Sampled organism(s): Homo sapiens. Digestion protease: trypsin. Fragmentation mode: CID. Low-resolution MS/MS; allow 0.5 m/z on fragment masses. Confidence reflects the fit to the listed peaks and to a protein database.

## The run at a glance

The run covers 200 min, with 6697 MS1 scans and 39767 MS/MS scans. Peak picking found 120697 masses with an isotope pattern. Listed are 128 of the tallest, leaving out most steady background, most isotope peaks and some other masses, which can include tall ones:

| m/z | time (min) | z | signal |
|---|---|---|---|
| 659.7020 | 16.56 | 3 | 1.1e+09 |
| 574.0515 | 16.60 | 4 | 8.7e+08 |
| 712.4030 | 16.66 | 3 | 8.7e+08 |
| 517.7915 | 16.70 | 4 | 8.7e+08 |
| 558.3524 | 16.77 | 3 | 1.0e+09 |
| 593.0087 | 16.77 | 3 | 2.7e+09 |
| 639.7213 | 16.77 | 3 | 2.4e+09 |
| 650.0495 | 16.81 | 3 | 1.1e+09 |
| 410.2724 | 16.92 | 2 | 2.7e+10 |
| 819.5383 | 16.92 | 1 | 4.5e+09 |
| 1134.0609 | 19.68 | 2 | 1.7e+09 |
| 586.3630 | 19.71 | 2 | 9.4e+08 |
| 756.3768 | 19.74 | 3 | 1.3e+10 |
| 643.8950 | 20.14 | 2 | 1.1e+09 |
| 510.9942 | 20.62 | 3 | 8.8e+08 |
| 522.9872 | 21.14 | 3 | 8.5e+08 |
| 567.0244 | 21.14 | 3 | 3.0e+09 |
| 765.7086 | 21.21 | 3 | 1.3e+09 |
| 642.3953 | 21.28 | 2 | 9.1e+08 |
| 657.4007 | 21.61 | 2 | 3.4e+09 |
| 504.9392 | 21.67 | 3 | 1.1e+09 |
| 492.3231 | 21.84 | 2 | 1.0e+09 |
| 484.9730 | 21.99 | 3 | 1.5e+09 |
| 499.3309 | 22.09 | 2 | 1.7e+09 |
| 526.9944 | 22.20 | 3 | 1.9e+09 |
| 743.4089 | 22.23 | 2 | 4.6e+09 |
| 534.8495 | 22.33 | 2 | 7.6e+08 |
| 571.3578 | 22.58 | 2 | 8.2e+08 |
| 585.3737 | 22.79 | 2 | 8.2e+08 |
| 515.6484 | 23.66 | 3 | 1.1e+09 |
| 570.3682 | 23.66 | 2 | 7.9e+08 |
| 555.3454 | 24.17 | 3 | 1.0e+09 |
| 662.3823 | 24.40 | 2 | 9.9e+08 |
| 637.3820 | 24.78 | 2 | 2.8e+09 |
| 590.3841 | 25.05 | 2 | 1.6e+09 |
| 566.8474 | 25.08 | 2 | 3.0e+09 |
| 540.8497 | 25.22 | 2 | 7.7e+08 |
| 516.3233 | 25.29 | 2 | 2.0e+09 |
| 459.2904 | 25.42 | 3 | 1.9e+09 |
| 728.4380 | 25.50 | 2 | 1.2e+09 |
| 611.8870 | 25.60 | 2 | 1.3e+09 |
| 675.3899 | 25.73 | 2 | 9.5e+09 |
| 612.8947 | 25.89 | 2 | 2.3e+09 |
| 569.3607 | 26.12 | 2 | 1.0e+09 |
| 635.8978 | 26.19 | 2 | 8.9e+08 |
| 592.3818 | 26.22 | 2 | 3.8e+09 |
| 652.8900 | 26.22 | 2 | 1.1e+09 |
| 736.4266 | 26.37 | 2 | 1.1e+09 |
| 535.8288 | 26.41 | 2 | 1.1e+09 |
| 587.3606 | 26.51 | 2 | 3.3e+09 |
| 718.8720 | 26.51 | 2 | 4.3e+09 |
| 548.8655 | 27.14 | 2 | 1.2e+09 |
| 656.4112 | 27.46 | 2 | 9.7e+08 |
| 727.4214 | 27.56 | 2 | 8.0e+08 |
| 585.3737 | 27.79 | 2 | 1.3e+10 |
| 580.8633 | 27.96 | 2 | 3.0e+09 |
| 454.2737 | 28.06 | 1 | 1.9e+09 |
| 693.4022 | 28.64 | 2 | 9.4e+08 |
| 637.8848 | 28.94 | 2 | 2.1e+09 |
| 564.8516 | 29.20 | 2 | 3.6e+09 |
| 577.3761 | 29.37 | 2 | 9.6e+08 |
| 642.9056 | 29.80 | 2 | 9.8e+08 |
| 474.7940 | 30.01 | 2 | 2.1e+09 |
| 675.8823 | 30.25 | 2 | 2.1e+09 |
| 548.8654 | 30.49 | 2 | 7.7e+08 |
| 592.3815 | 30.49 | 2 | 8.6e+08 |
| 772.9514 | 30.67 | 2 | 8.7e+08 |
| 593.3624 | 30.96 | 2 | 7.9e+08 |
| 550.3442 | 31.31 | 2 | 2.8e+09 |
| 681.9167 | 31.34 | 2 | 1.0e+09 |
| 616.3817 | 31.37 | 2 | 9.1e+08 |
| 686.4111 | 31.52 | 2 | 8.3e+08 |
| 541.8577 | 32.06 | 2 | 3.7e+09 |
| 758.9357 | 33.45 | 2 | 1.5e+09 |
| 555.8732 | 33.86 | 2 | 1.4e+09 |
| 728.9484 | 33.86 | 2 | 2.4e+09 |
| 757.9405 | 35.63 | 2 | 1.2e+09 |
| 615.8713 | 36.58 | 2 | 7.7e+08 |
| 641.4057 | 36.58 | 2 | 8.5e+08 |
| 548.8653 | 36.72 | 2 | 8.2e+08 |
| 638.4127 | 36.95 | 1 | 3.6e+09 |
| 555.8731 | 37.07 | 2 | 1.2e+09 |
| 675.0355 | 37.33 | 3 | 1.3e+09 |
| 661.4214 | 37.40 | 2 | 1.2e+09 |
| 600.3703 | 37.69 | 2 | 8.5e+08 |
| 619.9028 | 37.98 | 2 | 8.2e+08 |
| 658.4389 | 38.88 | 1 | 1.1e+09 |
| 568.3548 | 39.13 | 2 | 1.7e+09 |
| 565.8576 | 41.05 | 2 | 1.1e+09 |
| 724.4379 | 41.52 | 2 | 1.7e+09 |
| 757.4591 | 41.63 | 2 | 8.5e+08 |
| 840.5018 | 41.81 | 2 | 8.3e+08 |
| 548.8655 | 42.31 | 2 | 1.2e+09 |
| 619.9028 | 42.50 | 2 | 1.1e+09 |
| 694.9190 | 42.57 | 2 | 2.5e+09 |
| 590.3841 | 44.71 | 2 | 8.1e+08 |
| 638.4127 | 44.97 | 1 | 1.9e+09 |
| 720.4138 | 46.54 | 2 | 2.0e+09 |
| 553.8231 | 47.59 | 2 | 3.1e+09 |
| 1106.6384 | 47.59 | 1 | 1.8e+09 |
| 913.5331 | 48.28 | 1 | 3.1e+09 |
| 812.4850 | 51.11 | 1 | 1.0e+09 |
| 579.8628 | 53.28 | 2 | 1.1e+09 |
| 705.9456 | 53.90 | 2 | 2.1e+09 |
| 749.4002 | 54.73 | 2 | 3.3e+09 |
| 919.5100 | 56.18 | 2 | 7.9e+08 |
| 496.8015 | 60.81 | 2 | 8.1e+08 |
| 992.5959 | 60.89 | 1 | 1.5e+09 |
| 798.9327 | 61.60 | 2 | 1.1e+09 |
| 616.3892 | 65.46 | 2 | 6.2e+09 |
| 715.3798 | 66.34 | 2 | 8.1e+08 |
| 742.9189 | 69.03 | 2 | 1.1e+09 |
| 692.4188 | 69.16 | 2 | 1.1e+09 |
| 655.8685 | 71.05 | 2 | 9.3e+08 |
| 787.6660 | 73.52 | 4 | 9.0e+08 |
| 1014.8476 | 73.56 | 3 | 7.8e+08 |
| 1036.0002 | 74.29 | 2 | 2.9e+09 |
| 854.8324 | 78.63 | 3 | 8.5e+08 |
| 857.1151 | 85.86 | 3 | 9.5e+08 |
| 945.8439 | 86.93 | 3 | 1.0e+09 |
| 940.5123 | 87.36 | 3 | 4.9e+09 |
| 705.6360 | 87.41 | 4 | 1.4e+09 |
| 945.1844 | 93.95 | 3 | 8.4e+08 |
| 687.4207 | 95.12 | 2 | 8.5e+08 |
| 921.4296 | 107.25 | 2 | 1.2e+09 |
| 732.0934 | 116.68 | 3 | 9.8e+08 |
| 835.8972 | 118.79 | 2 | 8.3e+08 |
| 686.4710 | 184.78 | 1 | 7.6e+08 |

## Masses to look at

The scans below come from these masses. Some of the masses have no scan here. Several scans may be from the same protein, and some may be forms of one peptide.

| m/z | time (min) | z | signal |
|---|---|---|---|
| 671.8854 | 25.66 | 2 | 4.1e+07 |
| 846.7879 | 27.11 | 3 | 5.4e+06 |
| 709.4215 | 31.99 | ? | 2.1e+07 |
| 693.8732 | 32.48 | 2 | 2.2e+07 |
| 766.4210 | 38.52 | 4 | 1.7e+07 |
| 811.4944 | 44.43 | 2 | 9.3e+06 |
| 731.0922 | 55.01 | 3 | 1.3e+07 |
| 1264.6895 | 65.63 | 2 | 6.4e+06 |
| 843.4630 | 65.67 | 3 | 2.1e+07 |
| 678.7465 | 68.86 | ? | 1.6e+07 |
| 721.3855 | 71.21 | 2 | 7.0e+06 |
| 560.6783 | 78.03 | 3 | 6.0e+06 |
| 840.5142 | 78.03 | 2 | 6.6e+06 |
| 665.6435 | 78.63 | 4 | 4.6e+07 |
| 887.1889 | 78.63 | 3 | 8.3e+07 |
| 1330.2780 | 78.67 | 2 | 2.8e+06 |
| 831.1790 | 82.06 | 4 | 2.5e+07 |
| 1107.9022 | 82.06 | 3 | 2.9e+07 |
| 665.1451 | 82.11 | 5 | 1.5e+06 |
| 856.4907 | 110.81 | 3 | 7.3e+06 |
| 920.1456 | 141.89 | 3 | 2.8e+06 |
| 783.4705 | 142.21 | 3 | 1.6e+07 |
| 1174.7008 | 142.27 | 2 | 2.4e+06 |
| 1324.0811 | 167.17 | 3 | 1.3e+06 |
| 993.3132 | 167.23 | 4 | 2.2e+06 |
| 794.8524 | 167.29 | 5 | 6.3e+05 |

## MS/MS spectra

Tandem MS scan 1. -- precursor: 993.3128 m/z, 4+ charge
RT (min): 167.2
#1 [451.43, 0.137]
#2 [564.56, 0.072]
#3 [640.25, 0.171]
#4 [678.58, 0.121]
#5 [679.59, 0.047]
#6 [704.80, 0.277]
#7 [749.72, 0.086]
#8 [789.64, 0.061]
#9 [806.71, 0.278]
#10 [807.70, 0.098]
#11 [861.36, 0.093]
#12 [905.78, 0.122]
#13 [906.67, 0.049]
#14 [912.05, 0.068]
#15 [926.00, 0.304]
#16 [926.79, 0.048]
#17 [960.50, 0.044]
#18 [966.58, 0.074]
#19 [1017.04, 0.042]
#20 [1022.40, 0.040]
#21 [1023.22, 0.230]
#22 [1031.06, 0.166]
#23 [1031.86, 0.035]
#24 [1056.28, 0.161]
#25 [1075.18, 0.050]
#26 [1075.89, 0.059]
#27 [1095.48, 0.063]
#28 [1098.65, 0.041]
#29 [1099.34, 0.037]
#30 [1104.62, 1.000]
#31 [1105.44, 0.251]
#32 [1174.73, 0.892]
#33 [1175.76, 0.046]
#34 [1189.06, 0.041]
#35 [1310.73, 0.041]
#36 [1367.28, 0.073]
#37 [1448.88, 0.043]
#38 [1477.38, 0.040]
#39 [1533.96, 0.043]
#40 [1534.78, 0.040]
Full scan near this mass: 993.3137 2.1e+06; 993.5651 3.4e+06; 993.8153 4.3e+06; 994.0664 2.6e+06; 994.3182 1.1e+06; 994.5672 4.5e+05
First choice: (tmtpro)-K(tmtpro)LDVTIEPSEEPLFPADELYGIVGANLK(tmtpro) (highly likely)
Explained peaks:
mz,ion
451.43,y1+
564.56,y2+
678.58,y3+
749.72,y4+
806.71,y5+
905.78,y6+
1075.89,y8+
640.25,b6++
704.80,b7++
861.36,b10++
926.00,b11++
1031.06,b13++
1104.62,b14++
789.64,y5-NH3+
1095.48,b14-H2O++
679.59,y3+ iso1
807.70,y5+ iso1
906.67,y6+ iso1

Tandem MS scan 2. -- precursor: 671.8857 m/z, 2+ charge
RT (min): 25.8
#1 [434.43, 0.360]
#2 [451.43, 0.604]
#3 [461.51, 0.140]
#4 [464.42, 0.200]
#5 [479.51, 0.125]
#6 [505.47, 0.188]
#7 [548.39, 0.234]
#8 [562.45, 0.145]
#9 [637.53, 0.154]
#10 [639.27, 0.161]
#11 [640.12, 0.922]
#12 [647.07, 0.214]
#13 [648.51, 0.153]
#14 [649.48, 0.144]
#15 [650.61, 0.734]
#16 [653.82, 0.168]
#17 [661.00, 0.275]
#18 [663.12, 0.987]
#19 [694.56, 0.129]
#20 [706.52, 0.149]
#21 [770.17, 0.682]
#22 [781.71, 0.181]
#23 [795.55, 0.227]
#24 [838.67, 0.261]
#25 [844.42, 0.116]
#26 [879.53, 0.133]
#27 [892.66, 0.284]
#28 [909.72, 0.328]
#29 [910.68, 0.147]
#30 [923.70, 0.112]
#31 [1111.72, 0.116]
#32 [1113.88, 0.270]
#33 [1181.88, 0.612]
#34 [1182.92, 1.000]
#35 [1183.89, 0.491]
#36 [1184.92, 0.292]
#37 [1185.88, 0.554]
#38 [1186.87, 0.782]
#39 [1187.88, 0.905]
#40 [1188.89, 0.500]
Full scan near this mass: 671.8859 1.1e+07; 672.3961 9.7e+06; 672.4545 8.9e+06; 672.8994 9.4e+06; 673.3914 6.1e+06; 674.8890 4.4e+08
First choice: (tmtpro)-EAGSGWK(tmtpro) (almost certain)
Explained peaks:
mz,ion
451.43,y1+
637.53,y2+
694.56,y3+
781.71,y4+
838.67,y5+
909.72,y6+
434.43,b1+
505.47,b2+
562.45,b3+
706.52,b5+
892.66,b6+
663.12,precursor-H2O++
910.68,y6+ iso1

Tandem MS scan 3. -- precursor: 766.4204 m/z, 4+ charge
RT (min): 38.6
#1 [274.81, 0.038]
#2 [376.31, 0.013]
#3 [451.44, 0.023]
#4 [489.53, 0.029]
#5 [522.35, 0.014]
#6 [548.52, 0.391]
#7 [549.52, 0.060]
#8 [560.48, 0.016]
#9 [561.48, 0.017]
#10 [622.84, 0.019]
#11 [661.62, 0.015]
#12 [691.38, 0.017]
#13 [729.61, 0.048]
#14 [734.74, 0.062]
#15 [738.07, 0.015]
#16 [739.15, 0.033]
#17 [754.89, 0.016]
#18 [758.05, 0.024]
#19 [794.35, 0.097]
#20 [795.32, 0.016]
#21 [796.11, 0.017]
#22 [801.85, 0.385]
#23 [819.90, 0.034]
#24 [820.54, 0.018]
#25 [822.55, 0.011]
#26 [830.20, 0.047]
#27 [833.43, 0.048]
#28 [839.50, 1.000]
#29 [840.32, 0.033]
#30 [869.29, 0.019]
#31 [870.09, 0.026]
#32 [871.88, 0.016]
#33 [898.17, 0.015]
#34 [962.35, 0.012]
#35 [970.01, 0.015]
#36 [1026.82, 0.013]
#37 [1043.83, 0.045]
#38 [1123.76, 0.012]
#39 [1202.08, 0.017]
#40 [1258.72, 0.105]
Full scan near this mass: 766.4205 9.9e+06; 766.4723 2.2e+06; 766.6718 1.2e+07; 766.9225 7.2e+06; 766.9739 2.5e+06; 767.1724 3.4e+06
First choice: (tmtpro)-ADTTTPTTIDPIHEPPSLPPEPK(tmtpro) (highly likely)
Explained peaks:
mz,ion
451.44,y1+
548.52,y2+
274.81,y2++
794.35,b5+
549.52,y2+ iso1
795.32,b5+ iso1

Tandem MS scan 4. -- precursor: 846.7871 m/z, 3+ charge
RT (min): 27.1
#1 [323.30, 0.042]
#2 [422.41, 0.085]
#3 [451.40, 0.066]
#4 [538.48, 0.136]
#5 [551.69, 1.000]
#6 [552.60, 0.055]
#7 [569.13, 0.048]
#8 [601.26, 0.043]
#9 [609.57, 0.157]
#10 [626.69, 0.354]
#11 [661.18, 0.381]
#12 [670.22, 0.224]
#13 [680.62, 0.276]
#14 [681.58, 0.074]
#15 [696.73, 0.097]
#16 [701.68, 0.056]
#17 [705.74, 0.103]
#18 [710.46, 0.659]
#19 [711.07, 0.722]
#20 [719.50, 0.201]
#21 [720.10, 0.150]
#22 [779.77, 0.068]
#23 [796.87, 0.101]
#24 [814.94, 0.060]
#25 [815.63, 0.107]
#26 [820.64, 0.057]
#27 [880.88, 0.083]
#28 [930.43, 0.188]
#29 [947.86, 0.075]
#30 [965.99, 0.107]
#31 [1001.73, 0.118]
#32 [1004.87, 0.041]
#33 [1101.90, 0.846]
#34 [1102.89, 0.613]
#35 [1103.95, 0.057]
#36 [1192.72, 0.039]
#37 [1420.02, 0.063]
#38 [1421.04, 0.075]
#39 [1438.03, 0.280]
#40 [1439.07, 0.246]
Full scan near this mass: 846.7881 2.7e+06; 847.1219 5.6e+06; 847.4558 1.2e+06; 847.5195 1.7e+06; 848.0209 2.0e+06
First choice: (tmtpro)-ASYGHSQTDSVPGPAVAASK(tmtpro) (almost certain)
Explained peaks:
mz,ion
451.40,y1+
538.48,y2+
609.57,y3+
680.62,y4+
779.77,y5+
947.86,y7+
1004.87,y8+
1101.90,y9+
551.69,y9++
601.26,y10++
820.64,b5+
569.13,b8++
670.22,b10++
1438.03,b11+
719.50,b11++
796.87,b13++
880.88,b15++
930.43,b16++
661.18,b10-H2O++
710.46,b11-H2O++
626.69,b9++ or b3+
681.58,y4+ iso1
1102.89,y9+ iso1
1439.07,b11+ iso1

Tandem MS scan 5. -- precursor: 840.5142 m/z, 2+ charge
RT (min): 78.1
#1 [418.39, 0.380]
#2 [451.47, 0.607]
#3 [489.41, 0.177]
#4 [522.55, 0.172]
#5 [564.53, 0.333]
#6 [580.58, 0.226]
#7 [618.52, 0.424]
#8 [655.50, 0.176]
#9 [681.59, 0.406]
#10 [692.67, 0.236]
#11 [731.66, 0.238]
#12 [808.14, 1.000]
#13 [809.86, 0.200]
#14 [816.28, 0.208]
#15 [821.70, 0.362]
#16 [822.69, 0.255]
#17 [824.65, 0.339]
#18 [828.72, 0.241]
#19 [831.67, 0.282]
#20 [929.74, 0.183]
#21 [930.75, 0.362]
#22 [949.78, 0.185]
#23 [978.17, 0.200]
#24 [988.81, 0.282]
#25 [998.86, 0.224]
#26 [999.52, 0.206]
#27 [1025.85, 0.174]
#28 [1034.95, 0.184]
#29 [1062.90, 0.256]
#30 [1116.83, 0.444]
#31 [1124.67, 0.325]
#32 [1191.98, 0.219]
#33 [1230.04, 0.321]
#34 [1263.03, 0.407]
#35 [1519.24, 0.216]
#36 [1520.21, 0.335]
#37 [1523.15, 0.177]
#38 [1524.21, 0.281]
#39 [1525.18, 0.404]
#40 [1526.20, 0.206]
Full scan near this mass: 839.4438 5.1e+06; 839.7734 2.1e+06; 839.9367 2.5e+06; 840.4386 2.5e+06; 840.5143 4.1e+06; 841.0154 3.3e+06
First choice: (tmtpro)-LAELQEQLK(tmtpro) (almost certain)
Explained peaks:
mz,ion
451.47,y1+
564.53,y2+
692.67,y3+
821.70,y4+
949.78,y5+
1062.90,y6+
1191.98,y7+
1263.03,y8+
418.39,b1+
489.41,b2+
618.52,b3+
731.66,b4+
988.81,b6+
1116.83,b7+
1230.04,b8+

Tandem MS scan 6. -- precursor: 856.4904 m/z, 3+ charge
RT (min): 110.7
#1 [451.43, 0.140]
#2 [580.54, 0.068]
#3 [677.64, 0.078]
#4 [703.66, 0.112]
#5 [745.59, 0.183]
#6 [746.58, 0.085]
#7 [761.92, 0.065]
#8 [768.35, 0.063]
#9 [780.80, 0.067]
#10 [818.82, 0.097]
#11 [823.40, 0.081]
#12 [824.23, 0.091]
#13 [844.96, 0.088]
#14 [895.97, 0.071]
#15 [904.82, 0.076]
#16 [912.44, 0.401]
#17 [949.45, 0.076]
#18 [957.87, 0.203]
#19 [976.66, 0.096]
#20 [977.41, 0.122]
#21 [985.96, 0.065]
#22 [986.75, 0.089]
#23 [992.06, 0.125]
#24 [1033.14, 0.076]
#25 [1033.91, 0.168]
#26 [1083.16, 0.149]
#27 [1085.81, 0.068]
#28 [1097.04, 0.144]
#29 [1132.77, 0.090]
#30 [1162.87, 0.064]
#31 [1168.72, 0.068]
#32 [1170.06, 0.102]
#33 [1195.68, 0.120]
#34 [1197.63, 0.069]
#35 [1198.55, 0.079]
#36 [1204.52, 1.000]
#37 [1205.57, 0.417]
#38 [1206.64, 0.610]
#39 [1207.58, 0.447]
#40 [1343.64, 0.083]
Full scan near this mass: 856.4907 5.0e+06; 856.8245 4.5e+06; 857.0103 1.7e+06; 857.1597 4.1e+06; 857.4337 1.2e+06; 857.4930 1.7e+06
First choice: (tmtpro)-ALSTQVEELK(tmtpro)DELVTQR (almost certain)
Explained peaks:
mz,ion
745.59,y6+
703.66,y9++
768.35,y10++
1097.04,y16++
677.64,b4+
1162.87,b8+
912.44,b11++
976.66,b12++
1033.14,b13++
1197.63,b16++
823.40,y11-H2O++
746.58,y6+ iso1

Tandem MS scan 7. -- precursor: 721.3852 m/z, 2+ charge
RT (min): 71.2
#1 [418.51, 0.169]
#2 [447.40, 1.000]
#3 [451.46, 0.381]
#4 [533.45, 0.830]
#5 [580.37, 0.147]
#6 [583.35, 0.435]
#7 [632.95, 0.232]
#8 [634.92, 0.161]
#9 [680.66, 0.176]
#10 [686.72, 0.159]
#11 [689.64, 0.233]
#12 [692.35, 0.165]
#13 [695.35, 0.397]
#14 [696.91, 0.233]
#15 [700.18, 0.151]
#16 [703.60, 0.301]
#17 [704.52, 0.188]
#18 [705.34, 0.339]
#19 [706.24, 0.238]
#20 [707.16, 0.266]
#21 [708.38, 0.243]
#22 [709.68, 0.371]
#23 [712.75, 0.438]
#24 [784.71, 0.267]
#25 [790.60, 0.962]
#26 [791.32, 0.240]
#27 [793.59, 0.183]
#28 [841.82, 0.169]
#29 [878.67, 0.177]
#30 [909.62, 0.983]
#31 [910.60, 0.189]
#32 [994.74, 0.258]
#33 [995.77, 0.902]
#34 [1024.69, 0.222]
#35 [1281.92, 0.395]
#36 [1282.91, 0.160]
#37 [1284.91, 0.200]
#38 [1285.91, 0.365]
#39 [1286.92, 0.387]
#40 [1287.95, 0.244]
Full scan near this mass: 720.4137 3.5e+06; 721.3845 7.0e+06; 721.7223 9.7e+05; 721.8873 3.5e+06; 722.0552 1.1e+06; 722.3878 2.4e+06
First choice: (tmtpro)-LDFLSDANSR (almost certain)
Explained peaks:
mz,ion
447.40,y4+
909.62,y8+
1024.69,y9+
418.51,b1+
533.45,b2+
680.66,b3+
793.59,b4+
995.77,b6+
712.75,precursor-H2O++
910.60,y8+ iso1

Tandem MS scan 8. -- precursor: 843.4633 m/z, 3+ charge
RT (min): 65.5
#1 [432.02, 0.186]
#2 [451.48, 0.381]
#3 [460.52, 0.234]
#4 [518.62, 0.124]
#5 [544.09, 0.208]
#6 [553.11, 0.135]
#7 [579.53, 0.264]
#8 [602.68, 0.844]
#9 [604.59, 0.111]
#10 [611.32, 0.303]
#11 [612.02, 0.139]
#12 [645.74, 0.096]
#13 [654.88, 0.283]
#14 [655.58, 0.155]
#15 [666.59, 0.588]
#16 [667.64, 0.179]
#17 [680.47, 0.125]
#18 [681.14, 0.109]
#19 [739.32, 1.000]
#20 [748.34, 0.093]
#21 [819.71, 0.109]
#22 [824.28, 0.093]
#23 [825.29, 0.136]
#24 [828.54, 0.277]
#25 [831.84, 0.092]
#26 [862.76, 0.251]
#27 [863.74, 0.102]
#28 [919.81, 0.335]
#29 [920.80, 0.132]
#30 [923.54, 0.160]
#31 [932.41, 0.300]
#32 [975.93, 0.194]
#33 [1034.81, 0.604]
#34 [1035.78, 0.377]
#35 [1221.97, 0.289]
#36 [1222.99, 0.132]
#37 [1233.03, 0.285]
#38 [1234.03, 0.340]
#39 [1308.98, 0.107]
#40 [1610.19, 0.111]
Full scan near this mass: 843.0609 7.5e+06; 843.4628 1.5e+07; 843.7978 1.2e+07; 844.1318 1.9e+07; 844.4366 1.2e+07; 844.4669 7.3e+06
First choice: (tmtpro)-LSVSGADTSVSSVDGPVSQK(tmtpro) (almost certain)
Explained peaks:
mz,ion
451.48,y1+
579.53,y2+
666.59,y3+
862.76,y5+
432.02,y5++
460.52,y6++
1034.81,y7+
604.59,b3+
819.71,b6+
1221.97,b10+
1308.98,b11+
748.34,b13++
932.41,b17++
975.93,b18++
645.74,y10-H2O++
602.68,b10-H2O++
739.32,b13-H2O++
825.29,b15-H2O++
611.32,b10++ or y9++
919.81,y6+ or y16++
667.64,y3+ iso1
863.74,y5+ iso1
1222.99,b10+ iso1

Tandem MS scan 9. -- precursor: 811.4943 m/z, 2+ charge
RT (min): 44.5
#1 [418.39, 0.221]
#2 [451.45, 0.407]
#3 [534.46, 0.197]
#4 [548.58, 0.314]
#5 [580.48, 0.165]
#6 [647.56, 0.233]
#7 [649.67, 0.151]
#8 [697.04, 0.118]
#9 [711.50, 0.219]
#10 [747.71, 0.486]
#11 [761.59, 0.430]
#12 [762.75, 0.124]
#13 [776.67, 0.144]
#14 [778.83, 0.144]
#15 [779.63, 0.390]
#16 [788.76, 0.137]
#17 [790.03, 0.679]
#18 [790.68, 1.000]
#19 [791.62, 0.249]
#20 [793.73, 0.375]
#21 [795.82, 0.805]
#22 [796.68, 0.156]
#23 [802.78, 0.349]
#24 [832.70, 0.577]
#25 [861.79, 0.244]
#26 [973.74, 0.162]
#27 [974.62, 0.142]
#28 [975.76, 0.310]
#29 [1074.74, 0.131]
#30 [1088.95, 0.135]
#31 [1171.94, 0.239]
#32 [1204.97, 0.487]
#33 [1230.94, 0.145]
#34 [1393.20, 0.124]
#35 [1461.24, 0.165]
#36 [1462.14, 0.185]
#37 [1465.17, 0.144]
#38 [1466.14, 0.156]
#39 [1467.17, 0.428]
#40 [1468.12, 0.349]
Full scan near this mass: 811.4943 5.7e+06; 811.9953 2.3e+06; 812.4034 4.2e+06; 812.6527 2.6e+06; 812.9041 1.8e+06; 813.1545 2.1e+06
First choice: (tmtpro)-SAALNAPIEK(tmtpro) (almost certain)
Explained peaks:
mz,ion
451.45,y1+
580.48,y2+
790.68,y4+
861.79,y5+
975.76,y6+
1088.95,y7+
1230.94,y9+
534.46,b3+
647.56,b4+
761.59,b5+
832.70,b6+
1171.94,b9+
802.78,precursor-H2O++
762.75,b5+ iso1
791.62,y4+ iso1

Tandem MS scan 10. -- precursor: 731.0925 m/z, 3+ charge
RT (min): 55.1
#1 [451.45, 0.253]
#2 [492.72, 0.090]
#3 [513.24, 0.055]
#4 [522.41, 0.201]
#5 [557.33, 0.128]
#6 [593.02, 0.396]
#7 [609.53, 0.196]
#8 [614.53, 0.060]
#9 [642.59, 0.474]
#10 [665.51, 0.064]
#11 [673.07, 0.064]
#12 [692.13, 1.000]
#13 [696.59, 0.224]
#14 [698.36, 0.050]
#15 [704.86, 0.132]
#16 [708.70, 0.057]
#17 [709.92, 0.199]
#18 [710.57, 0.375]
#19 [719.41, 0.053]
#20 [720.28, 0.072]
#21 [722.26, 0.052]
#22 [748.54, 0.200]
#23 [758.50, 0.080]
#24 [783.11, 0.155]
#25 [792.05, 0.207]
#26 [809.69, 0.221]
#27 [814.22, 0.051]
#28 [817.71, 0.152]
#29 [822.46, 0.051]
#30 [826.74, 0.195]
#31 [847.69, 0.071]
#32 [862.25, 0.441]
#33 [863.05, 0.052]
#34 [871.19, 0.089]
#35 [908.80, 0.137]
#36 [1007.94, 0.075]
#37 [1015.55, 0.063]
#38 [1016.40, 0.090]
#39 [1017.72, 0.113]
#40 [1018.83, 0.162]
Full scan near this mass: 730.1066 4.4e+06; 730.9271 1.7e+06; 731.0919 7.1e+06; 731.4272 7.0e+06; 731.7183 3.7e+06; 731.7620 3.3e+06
First choice: (tmtpro)-ILNSDEHAVVISSAK(tmtpro) (almost certain)
Explained peaks:
mz,ion
451.45,y1+
522.41,y2+
609.53,y3+
696.59,y4+
809.69,y5+
908.80,y6+
673.07,y10++
847.69,b5+
557.33,b7++
593.02,b8++
642.59,b9++
692.13,b10++
748.54,b11++
792.05,b12++
871.19,b14++
783.11,b12-H2O++
826.74,b13-H2O++
862.25,b14-H2O++

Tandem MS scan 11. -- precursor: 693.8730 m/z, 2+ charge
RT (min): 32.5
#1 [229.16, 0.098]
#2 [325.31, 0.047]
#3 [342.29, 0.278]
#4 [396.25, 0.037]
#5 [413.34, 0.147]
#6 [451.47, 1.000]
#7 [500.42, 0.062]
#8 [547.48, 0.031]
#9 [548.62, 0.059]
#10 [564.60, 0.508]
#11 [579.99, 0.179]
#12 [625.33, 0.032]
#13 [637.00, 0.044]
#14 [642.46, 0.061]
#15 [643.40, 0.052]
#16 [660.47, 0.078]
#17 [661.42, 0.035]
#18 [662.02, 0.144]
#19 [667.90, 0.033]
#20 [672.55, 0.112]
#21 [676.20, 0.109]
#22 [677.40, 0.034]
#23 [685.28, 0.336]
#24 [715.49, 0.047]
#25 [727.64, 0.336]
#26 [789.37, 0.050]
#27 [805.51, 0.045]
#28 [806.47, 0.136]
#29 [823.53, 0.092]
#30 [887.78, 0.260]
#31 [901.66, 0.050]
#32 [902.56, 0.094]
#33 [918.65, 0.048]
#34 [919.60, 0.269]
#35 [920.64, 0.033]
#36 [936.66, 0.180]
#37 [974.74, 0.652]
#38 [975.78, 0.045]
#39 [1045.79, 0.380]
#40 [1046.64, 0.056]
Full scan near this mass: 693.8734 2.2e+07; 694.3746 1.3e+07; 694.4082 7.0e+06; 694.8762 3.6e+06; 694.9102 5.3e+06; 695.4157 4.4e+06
First choice: NNLASC(cam)YLK(tmtpro) (almost certain)
Explained peaks:
mz,ion
451.47,y1+
564.60,y2+
727.64,y3+
887.78,y4+
974.74,y5+
1045.79,y6+
579.99,y7++
637.00,y8++
229.16,b2+
342.29,b3+
413.34,b4+
500.42,b5+
660.47,b6+
823.53,b7+
936.66,b8+
547.48,y2-NH3+
325.31,b3-NH3+
642.46,b6-H2O+
805.51,b7-H2O+
806.47,b7-NH3+
918.65,b8-H2O+
919.60,b8-NH3+
685.28,precursor-H2O++
661.42,b6+ iso1
920.64,b8-NH3+ iso1
975.78,y5+ iso1
1046.64,y6+ iso1

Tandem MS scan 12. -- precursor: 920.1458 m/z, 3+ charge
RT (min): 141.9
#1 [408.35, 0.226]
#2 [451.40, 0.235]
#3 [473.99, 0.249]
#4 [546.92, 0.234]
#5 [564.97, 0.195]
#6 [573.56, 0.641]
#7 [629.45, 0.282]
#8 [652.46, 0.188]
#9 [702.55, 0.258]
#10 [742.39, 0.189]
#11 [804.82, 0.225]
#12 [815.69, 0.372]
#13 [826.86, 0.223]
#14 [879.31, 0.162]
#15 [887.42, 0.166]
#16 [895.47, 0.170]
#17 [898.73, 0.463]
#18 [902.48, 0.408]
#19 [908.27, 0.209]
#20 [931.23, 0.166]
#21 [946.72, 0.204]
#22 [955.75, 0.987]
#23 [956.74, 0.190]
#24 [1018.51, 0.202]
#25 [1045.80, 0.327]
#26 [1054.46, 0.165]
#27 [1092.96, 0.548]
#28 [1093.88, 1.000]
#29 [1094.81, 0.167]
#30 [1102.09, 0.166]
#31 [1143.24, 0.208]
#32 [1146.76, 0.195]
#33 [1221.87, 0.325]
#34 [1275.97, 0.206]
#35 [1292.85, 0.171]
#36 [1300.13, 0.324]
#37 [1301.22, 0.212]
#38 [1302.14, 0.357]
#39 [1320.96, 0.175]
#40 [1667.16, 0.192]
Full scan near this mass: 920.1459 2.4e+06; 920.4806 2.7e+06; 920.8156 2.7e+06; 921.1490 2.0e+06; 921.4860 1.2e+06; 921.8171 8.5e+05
First choice: (tmtpro)-GPENIMVTEYVEHGPLDVWLR (almost certain)
Explained peaks:
mz,ion
573.56,y4+
898.73,y7+
955.75,y8+
1092.96,y9+
546.92,y9++
1221.87,y10+
1320.96,y11+
742.39,y12++
702.55,b4+
815.69,b5+
946.72,b6+
473.99,b6++
1045.80,b7+
1146.76,b8+
1275.97,b9+
1667.16,b12+
902.48,b13++
931.23,b14++
1093.88,b17++
1143.24,b18++
1292.85,b20++
408.35,y10+++ or b5++
956.74,y8+ iso1

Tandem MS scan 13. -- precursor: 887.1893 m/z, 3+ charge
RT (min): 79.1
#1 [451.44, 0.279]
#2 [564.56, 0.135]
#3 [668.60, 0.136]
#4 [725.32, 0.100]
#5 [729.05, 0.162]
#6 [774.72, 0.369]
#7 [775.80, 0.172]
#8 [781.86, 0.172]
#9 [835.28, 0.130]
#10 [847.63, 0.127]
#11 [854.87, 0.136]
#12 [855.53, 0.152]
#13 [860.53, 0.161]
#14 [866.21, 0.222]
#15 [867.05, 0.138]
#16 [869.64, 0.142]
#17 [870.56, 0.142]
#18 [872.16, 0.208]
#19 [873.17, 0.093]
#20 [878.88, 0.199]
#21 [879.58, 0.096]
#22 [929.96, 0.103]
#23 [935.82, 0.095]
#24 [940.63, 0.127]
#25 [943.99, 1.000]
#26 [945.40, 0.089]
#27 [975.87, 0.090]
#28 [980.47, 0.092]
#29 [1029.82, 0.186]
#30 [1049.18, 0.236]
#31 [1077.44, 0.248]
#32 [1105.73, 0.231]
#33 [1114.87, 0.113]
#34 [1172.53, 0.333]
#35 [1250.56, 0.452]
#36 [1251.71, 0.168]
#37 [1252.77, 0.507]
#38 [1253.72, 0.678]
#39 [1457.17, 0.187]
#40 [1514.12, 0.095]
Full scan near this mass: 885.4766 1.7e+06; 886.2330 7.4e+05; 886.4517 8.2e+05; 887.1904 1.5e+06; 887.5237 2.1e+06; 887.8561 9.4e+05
First choice: (tmtpro)-QFSSADEAALK(tmtpro)EPIIK(tmtpro) (highly likely)
Explained peaks:
mz,ion
451.44,y1+
564.56,y2+
774.72,y4+
668.60,y6++
725.32,y7++
860.53,y10++
940.63,b6+
878.88,b11++
943.99,b12++
775.80,y4+ iso1

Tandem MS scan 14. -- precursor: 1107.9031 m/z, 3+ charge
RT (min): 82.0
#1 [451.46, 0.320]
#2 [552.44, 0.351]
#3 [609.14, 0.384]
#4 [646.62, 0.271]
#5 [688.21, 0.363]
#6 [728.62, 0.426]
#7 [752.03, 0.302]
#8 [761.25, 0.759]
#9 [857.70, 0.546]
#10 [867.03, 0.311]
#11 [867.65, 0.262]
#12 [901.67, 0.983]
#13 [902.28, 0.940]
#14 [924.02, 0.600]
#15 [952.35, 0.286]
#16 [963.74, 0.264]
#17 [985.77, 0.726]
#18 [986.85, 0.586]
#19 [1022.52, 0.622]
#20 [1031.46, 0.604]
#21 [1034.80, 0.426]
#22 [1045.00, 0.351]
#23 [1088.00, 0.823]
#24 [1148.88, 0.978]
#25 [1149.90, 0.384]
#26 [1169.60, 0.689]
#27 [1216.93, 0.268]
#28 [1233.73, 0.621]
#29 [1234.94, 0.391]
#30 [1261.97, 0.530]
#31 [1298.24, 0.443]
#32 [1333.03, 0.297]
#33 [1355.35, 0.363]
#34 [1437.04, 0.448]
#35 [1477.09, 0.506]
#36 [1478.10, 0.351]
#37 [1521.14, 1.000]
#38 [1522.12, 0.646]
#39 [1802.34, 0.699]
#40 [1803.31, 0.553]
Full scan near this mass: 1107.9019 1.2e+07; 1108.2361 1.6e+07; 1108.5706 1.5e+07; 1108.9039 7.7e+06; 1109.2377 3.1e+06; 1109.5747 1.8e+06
First choice: (tmtpro)-YHGDSVASLGTQPDLGSALYQENYK(tmtpro) (almost certain)
Explained peaks:
mz,ion
451.46,y1+
728.62,y3+
857.70,y4+
985.77,y5+
1148.88,y6+
1261.97,y7+
1333.03,y8+
1477.09,y10+
1802.34,y13+
901.67,y13++
1045.00,y16++
963.74,b6+
1034.80,b7+
646.62,b10++
1521.14,b12+
761.25,b12++
867.03,b14++
952.35,b16++
1031.46,b18++
1088.00,b19++
1216.93,b9-H2O+
1149.90,y6+ iso1
1478.10,y10+ iso1
1522.12,b12+ iso1
1803.31,y13+ iso1

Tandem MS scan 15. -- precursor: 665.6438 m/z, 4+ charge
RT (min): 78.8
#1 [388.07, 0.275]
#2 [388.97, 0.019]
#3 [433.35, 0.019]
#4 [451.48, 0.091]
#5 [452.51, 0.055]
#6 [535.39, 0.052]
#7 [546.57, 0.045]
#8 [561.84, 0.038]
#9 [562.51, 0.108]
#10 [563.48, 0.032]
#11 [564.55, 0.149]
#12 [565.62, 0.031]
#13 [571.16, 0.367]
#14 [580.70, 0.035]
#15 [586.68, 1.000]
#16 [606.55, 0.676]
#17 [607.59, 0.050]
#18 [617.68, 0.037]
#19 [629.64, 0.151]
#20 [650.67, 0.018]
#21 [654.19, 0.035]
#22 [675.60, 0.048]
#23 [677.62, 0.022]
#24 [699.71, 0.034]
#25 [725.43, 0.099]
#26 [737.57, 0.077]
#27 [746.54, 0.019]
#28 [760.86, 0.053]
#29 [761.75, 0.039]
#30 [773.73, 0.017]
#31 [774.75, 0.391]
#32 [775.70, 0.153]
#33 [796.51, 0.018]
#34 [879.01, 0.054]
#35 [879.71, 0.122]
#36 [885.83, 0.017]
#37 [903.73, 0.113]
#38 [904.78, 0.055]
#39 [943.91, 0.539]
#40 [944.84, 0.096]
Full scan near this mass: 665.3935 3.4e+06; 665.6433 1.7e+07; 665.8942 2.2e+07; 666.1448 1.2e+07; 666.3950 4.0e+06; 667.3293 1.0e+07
Same neutral mass as scan 13, in a different charge state and at about the same time. Recurring here: scan 13's b11++, b12++, y1+, y2+, y4+ and y7++.
First choice: (tmtpro)-QFSSADEAALK(tmtpro)EPIIK(tmtpro) (almost certain)
Explained peaks:
mz,ion
451.48,y1+
564.55,y2+
677.62,y3+
774.75,y4+
388.07,y4++
903.73,y5+
725.43,y7++
760.86,y8++
571.16,b8++
606.55,b9++
879.01,b11++
943.91,b12++
546.57,y2-H2O+
565.62,y2+ iso1
775.70,y4+ iso1
904.78,y5+ iso1

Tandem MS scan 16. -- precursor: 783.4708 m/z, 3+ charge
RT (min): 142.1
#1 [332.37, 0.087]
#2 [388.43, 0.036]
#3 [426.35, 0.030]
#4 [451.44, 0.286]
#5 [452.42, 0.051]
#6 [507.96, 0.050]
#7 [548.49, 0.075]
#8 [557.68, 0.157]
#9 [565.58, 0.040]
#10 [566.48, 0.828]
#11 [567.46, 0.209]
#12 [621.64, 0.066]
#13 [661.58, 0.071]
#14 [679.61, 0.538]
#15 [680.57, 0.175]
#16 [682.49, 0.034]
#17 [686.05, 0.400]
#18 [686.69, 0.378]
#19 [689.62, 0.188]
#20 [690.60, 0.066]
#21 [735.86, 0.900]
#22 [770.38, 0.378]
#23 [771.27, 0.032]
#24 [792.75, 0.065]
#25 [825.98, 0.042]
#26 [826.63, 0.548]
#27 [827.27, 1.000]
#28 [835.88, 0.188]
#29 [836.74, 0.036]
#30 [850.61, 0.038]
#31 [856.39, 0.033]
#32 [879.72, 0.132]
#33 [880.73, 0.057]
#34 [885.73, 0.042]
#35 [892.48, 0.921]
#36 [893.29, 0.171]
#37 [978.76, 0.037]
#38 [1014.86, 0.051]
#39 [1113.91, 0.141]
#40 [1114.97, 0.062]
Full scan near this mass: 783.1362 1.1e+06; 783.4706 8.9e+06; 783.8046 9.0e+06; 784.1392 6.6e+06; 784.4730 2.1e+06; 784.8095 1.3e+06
First choice: (tmtpro)-IASLPVEVQEVSLLDK(tmtpro) (almost certain)
Explained peaks:
mz,ion
451.44,y1+
566.48,y2+
679.61,y3+
792.75,y4+
879.72,y5+
978.76,y6+
689.62,b4+
885.73,b6+
1014.86,b7+
1113.91,b8+
557.68,b8++
621.64,b9++
686.05,b10++
735.86,b11++
835.88,b13++
892.48,b14++
770.38,b12-H2O++
826.63,b13-H2O++
452.42,y1+ iso1
567.46,y2+ iso1
680.57,y3+ iso1
690.60,b4+ iso1
880.73,y5+ iso1
1114.97,b8+ iso1

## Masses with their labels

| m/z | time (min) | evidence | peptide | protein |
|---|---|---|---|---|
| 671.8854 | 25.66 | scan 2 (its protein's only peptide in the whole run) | (tmtpro)-EAGSGWK(tmtpro) | FOXJ3 (rests on one peptide) |
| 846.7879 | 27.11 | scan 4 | (tmtpro)-ASYGHSQTDSVPGPAVAASK(tmtpro) | DGKH |
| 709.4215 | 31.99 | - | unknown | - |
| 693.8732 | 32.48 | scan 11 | NNLASC(cam)YLK(tmtpro) | KLC1 (or a close relative) |
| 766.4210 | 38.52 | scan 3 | (tmtpro)-ADTTTPTTIDPIHEPPSLPPEPK(tmtpro) | BRD4 |
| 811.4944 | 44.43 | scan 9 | (tmtpro)-SAALNAPIEK(tmtpro) | MCCC2 |
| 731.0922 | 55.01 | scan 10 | (tmtpro)-ILNSDEHAVVISSAK(tmtpro) | DGKH |
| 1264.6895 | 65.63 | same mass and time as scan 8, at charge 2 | (tmtpro)-LSVSGADTSVSSVDGPVSQK(tmtpro) | SENP5 |
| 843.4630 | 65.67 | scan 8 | (tmtpro)-LSVSGADTSVSSVDGPVSQK(tmtpro) | SENP5 |
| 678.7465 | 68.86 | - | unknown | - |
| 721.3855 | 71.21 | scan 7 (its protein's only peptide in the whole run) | (tmtpro)-LDFLSDANSR | SHPRH (rests on one peptide) |
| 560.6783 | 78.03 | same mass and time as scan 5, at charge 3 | (tmtpro)-LAELQEQLK(tmtpro) | BRD4 (or a close relative) |
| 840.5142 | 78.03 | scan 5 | (tmtpro)-LAELQEQLK(tmtpro) | BRD4 (or a close relative) |
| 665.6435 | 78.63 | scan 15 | (tmtpro)-QFSSADEAALK(tmtpro)EPIIK(tmtpro) | MCCC2 |
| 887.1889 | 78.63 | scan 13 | (tmtpro)-QFSSADEAALK(tmtpro)EPIIK(tmtpro) | MCCC2 |
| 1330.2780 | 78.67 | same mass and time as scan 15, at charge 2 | (tmtpro)-QFSSADEAALK(tmtpro)EPIIK(tmtpro) | MCCC2 |
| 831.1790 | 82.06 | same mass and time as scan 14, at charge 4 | (tmtpro)-YHGDSVASLGTQPDLGSALYQENYK(tmtpro) | MCCC2 |
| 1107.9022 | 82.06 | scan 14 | (tmtpro)-YHGDSVASLGTQPDLGSALYQENYK(tmtpro) | MCCC2 |
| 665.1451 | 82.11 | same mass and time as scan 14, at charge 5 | (tmtpro)-YHGDSVASLGTQPDLGSALYQENYK(tmtpro) | MCCC2 |
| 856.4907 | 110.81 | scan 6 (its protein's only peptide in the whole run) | (tmtpro)-ALSTQVEELK(tmtpro)DELVTQR | CCDC186 (rests on one peptide) |
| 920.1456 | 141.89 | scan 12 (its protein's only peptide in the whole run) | (tmtpro)-GPENIMVTEYVEHGPLDVWLR | TYK2 (rests on one peptide) |
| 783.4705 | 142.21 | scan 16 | (tmtpro)-IASLPVEVQEVSLLDK(tmtpro) | RPRD1A |
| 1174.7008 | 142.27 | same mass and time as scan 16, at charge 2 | (tmtpro)-IASLPVEVQEVSLLDK(tmtpro) | RPRD1A |
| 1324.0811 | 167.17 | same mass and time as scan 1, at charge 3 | (tmtpro)-K(tmtpro)LDVTIEPSEEPLFPADELYGIVGANLK(tmtpro) | MCCC2 |
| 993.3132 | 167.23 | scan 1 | (tmtpro)-K(tmtpro)LDVTIEPSEEPLFPADELYGIVGANLK(tmtpro) | MCCC2 |
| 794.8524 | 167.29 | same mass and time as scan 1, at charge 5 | (tmtpro)-K(tmtpro)LDVTIEPSEEPLFPADELYGIVGANLK(tmtpro) | MCCC2 |

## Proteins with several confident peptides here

- Scans 1, 9, 13, 14 and 15: 4 peptides of Methylcrotonoyl-CoA carboxylase beta chain, mitochondrial (MCCC2, Q9HCC0). These scans cover residues 23-47, 299-326, 496-511 and 546-555 of its 563 residues.
- Scans 3 and 5: 2 peptides of Bromodomain-containing protein 4 (BRD4, O60885). These scans cover residues 292-314 and 511-519 of its 1362 residues. 1 of the peptides could also come from a close relative.
- Scans 4 and 10: 2 peptides of Diacylglycerol kinase eta (DGKH, Q86XP1). These scans cover residues 499-513 and 690-709 of its 1220 residues.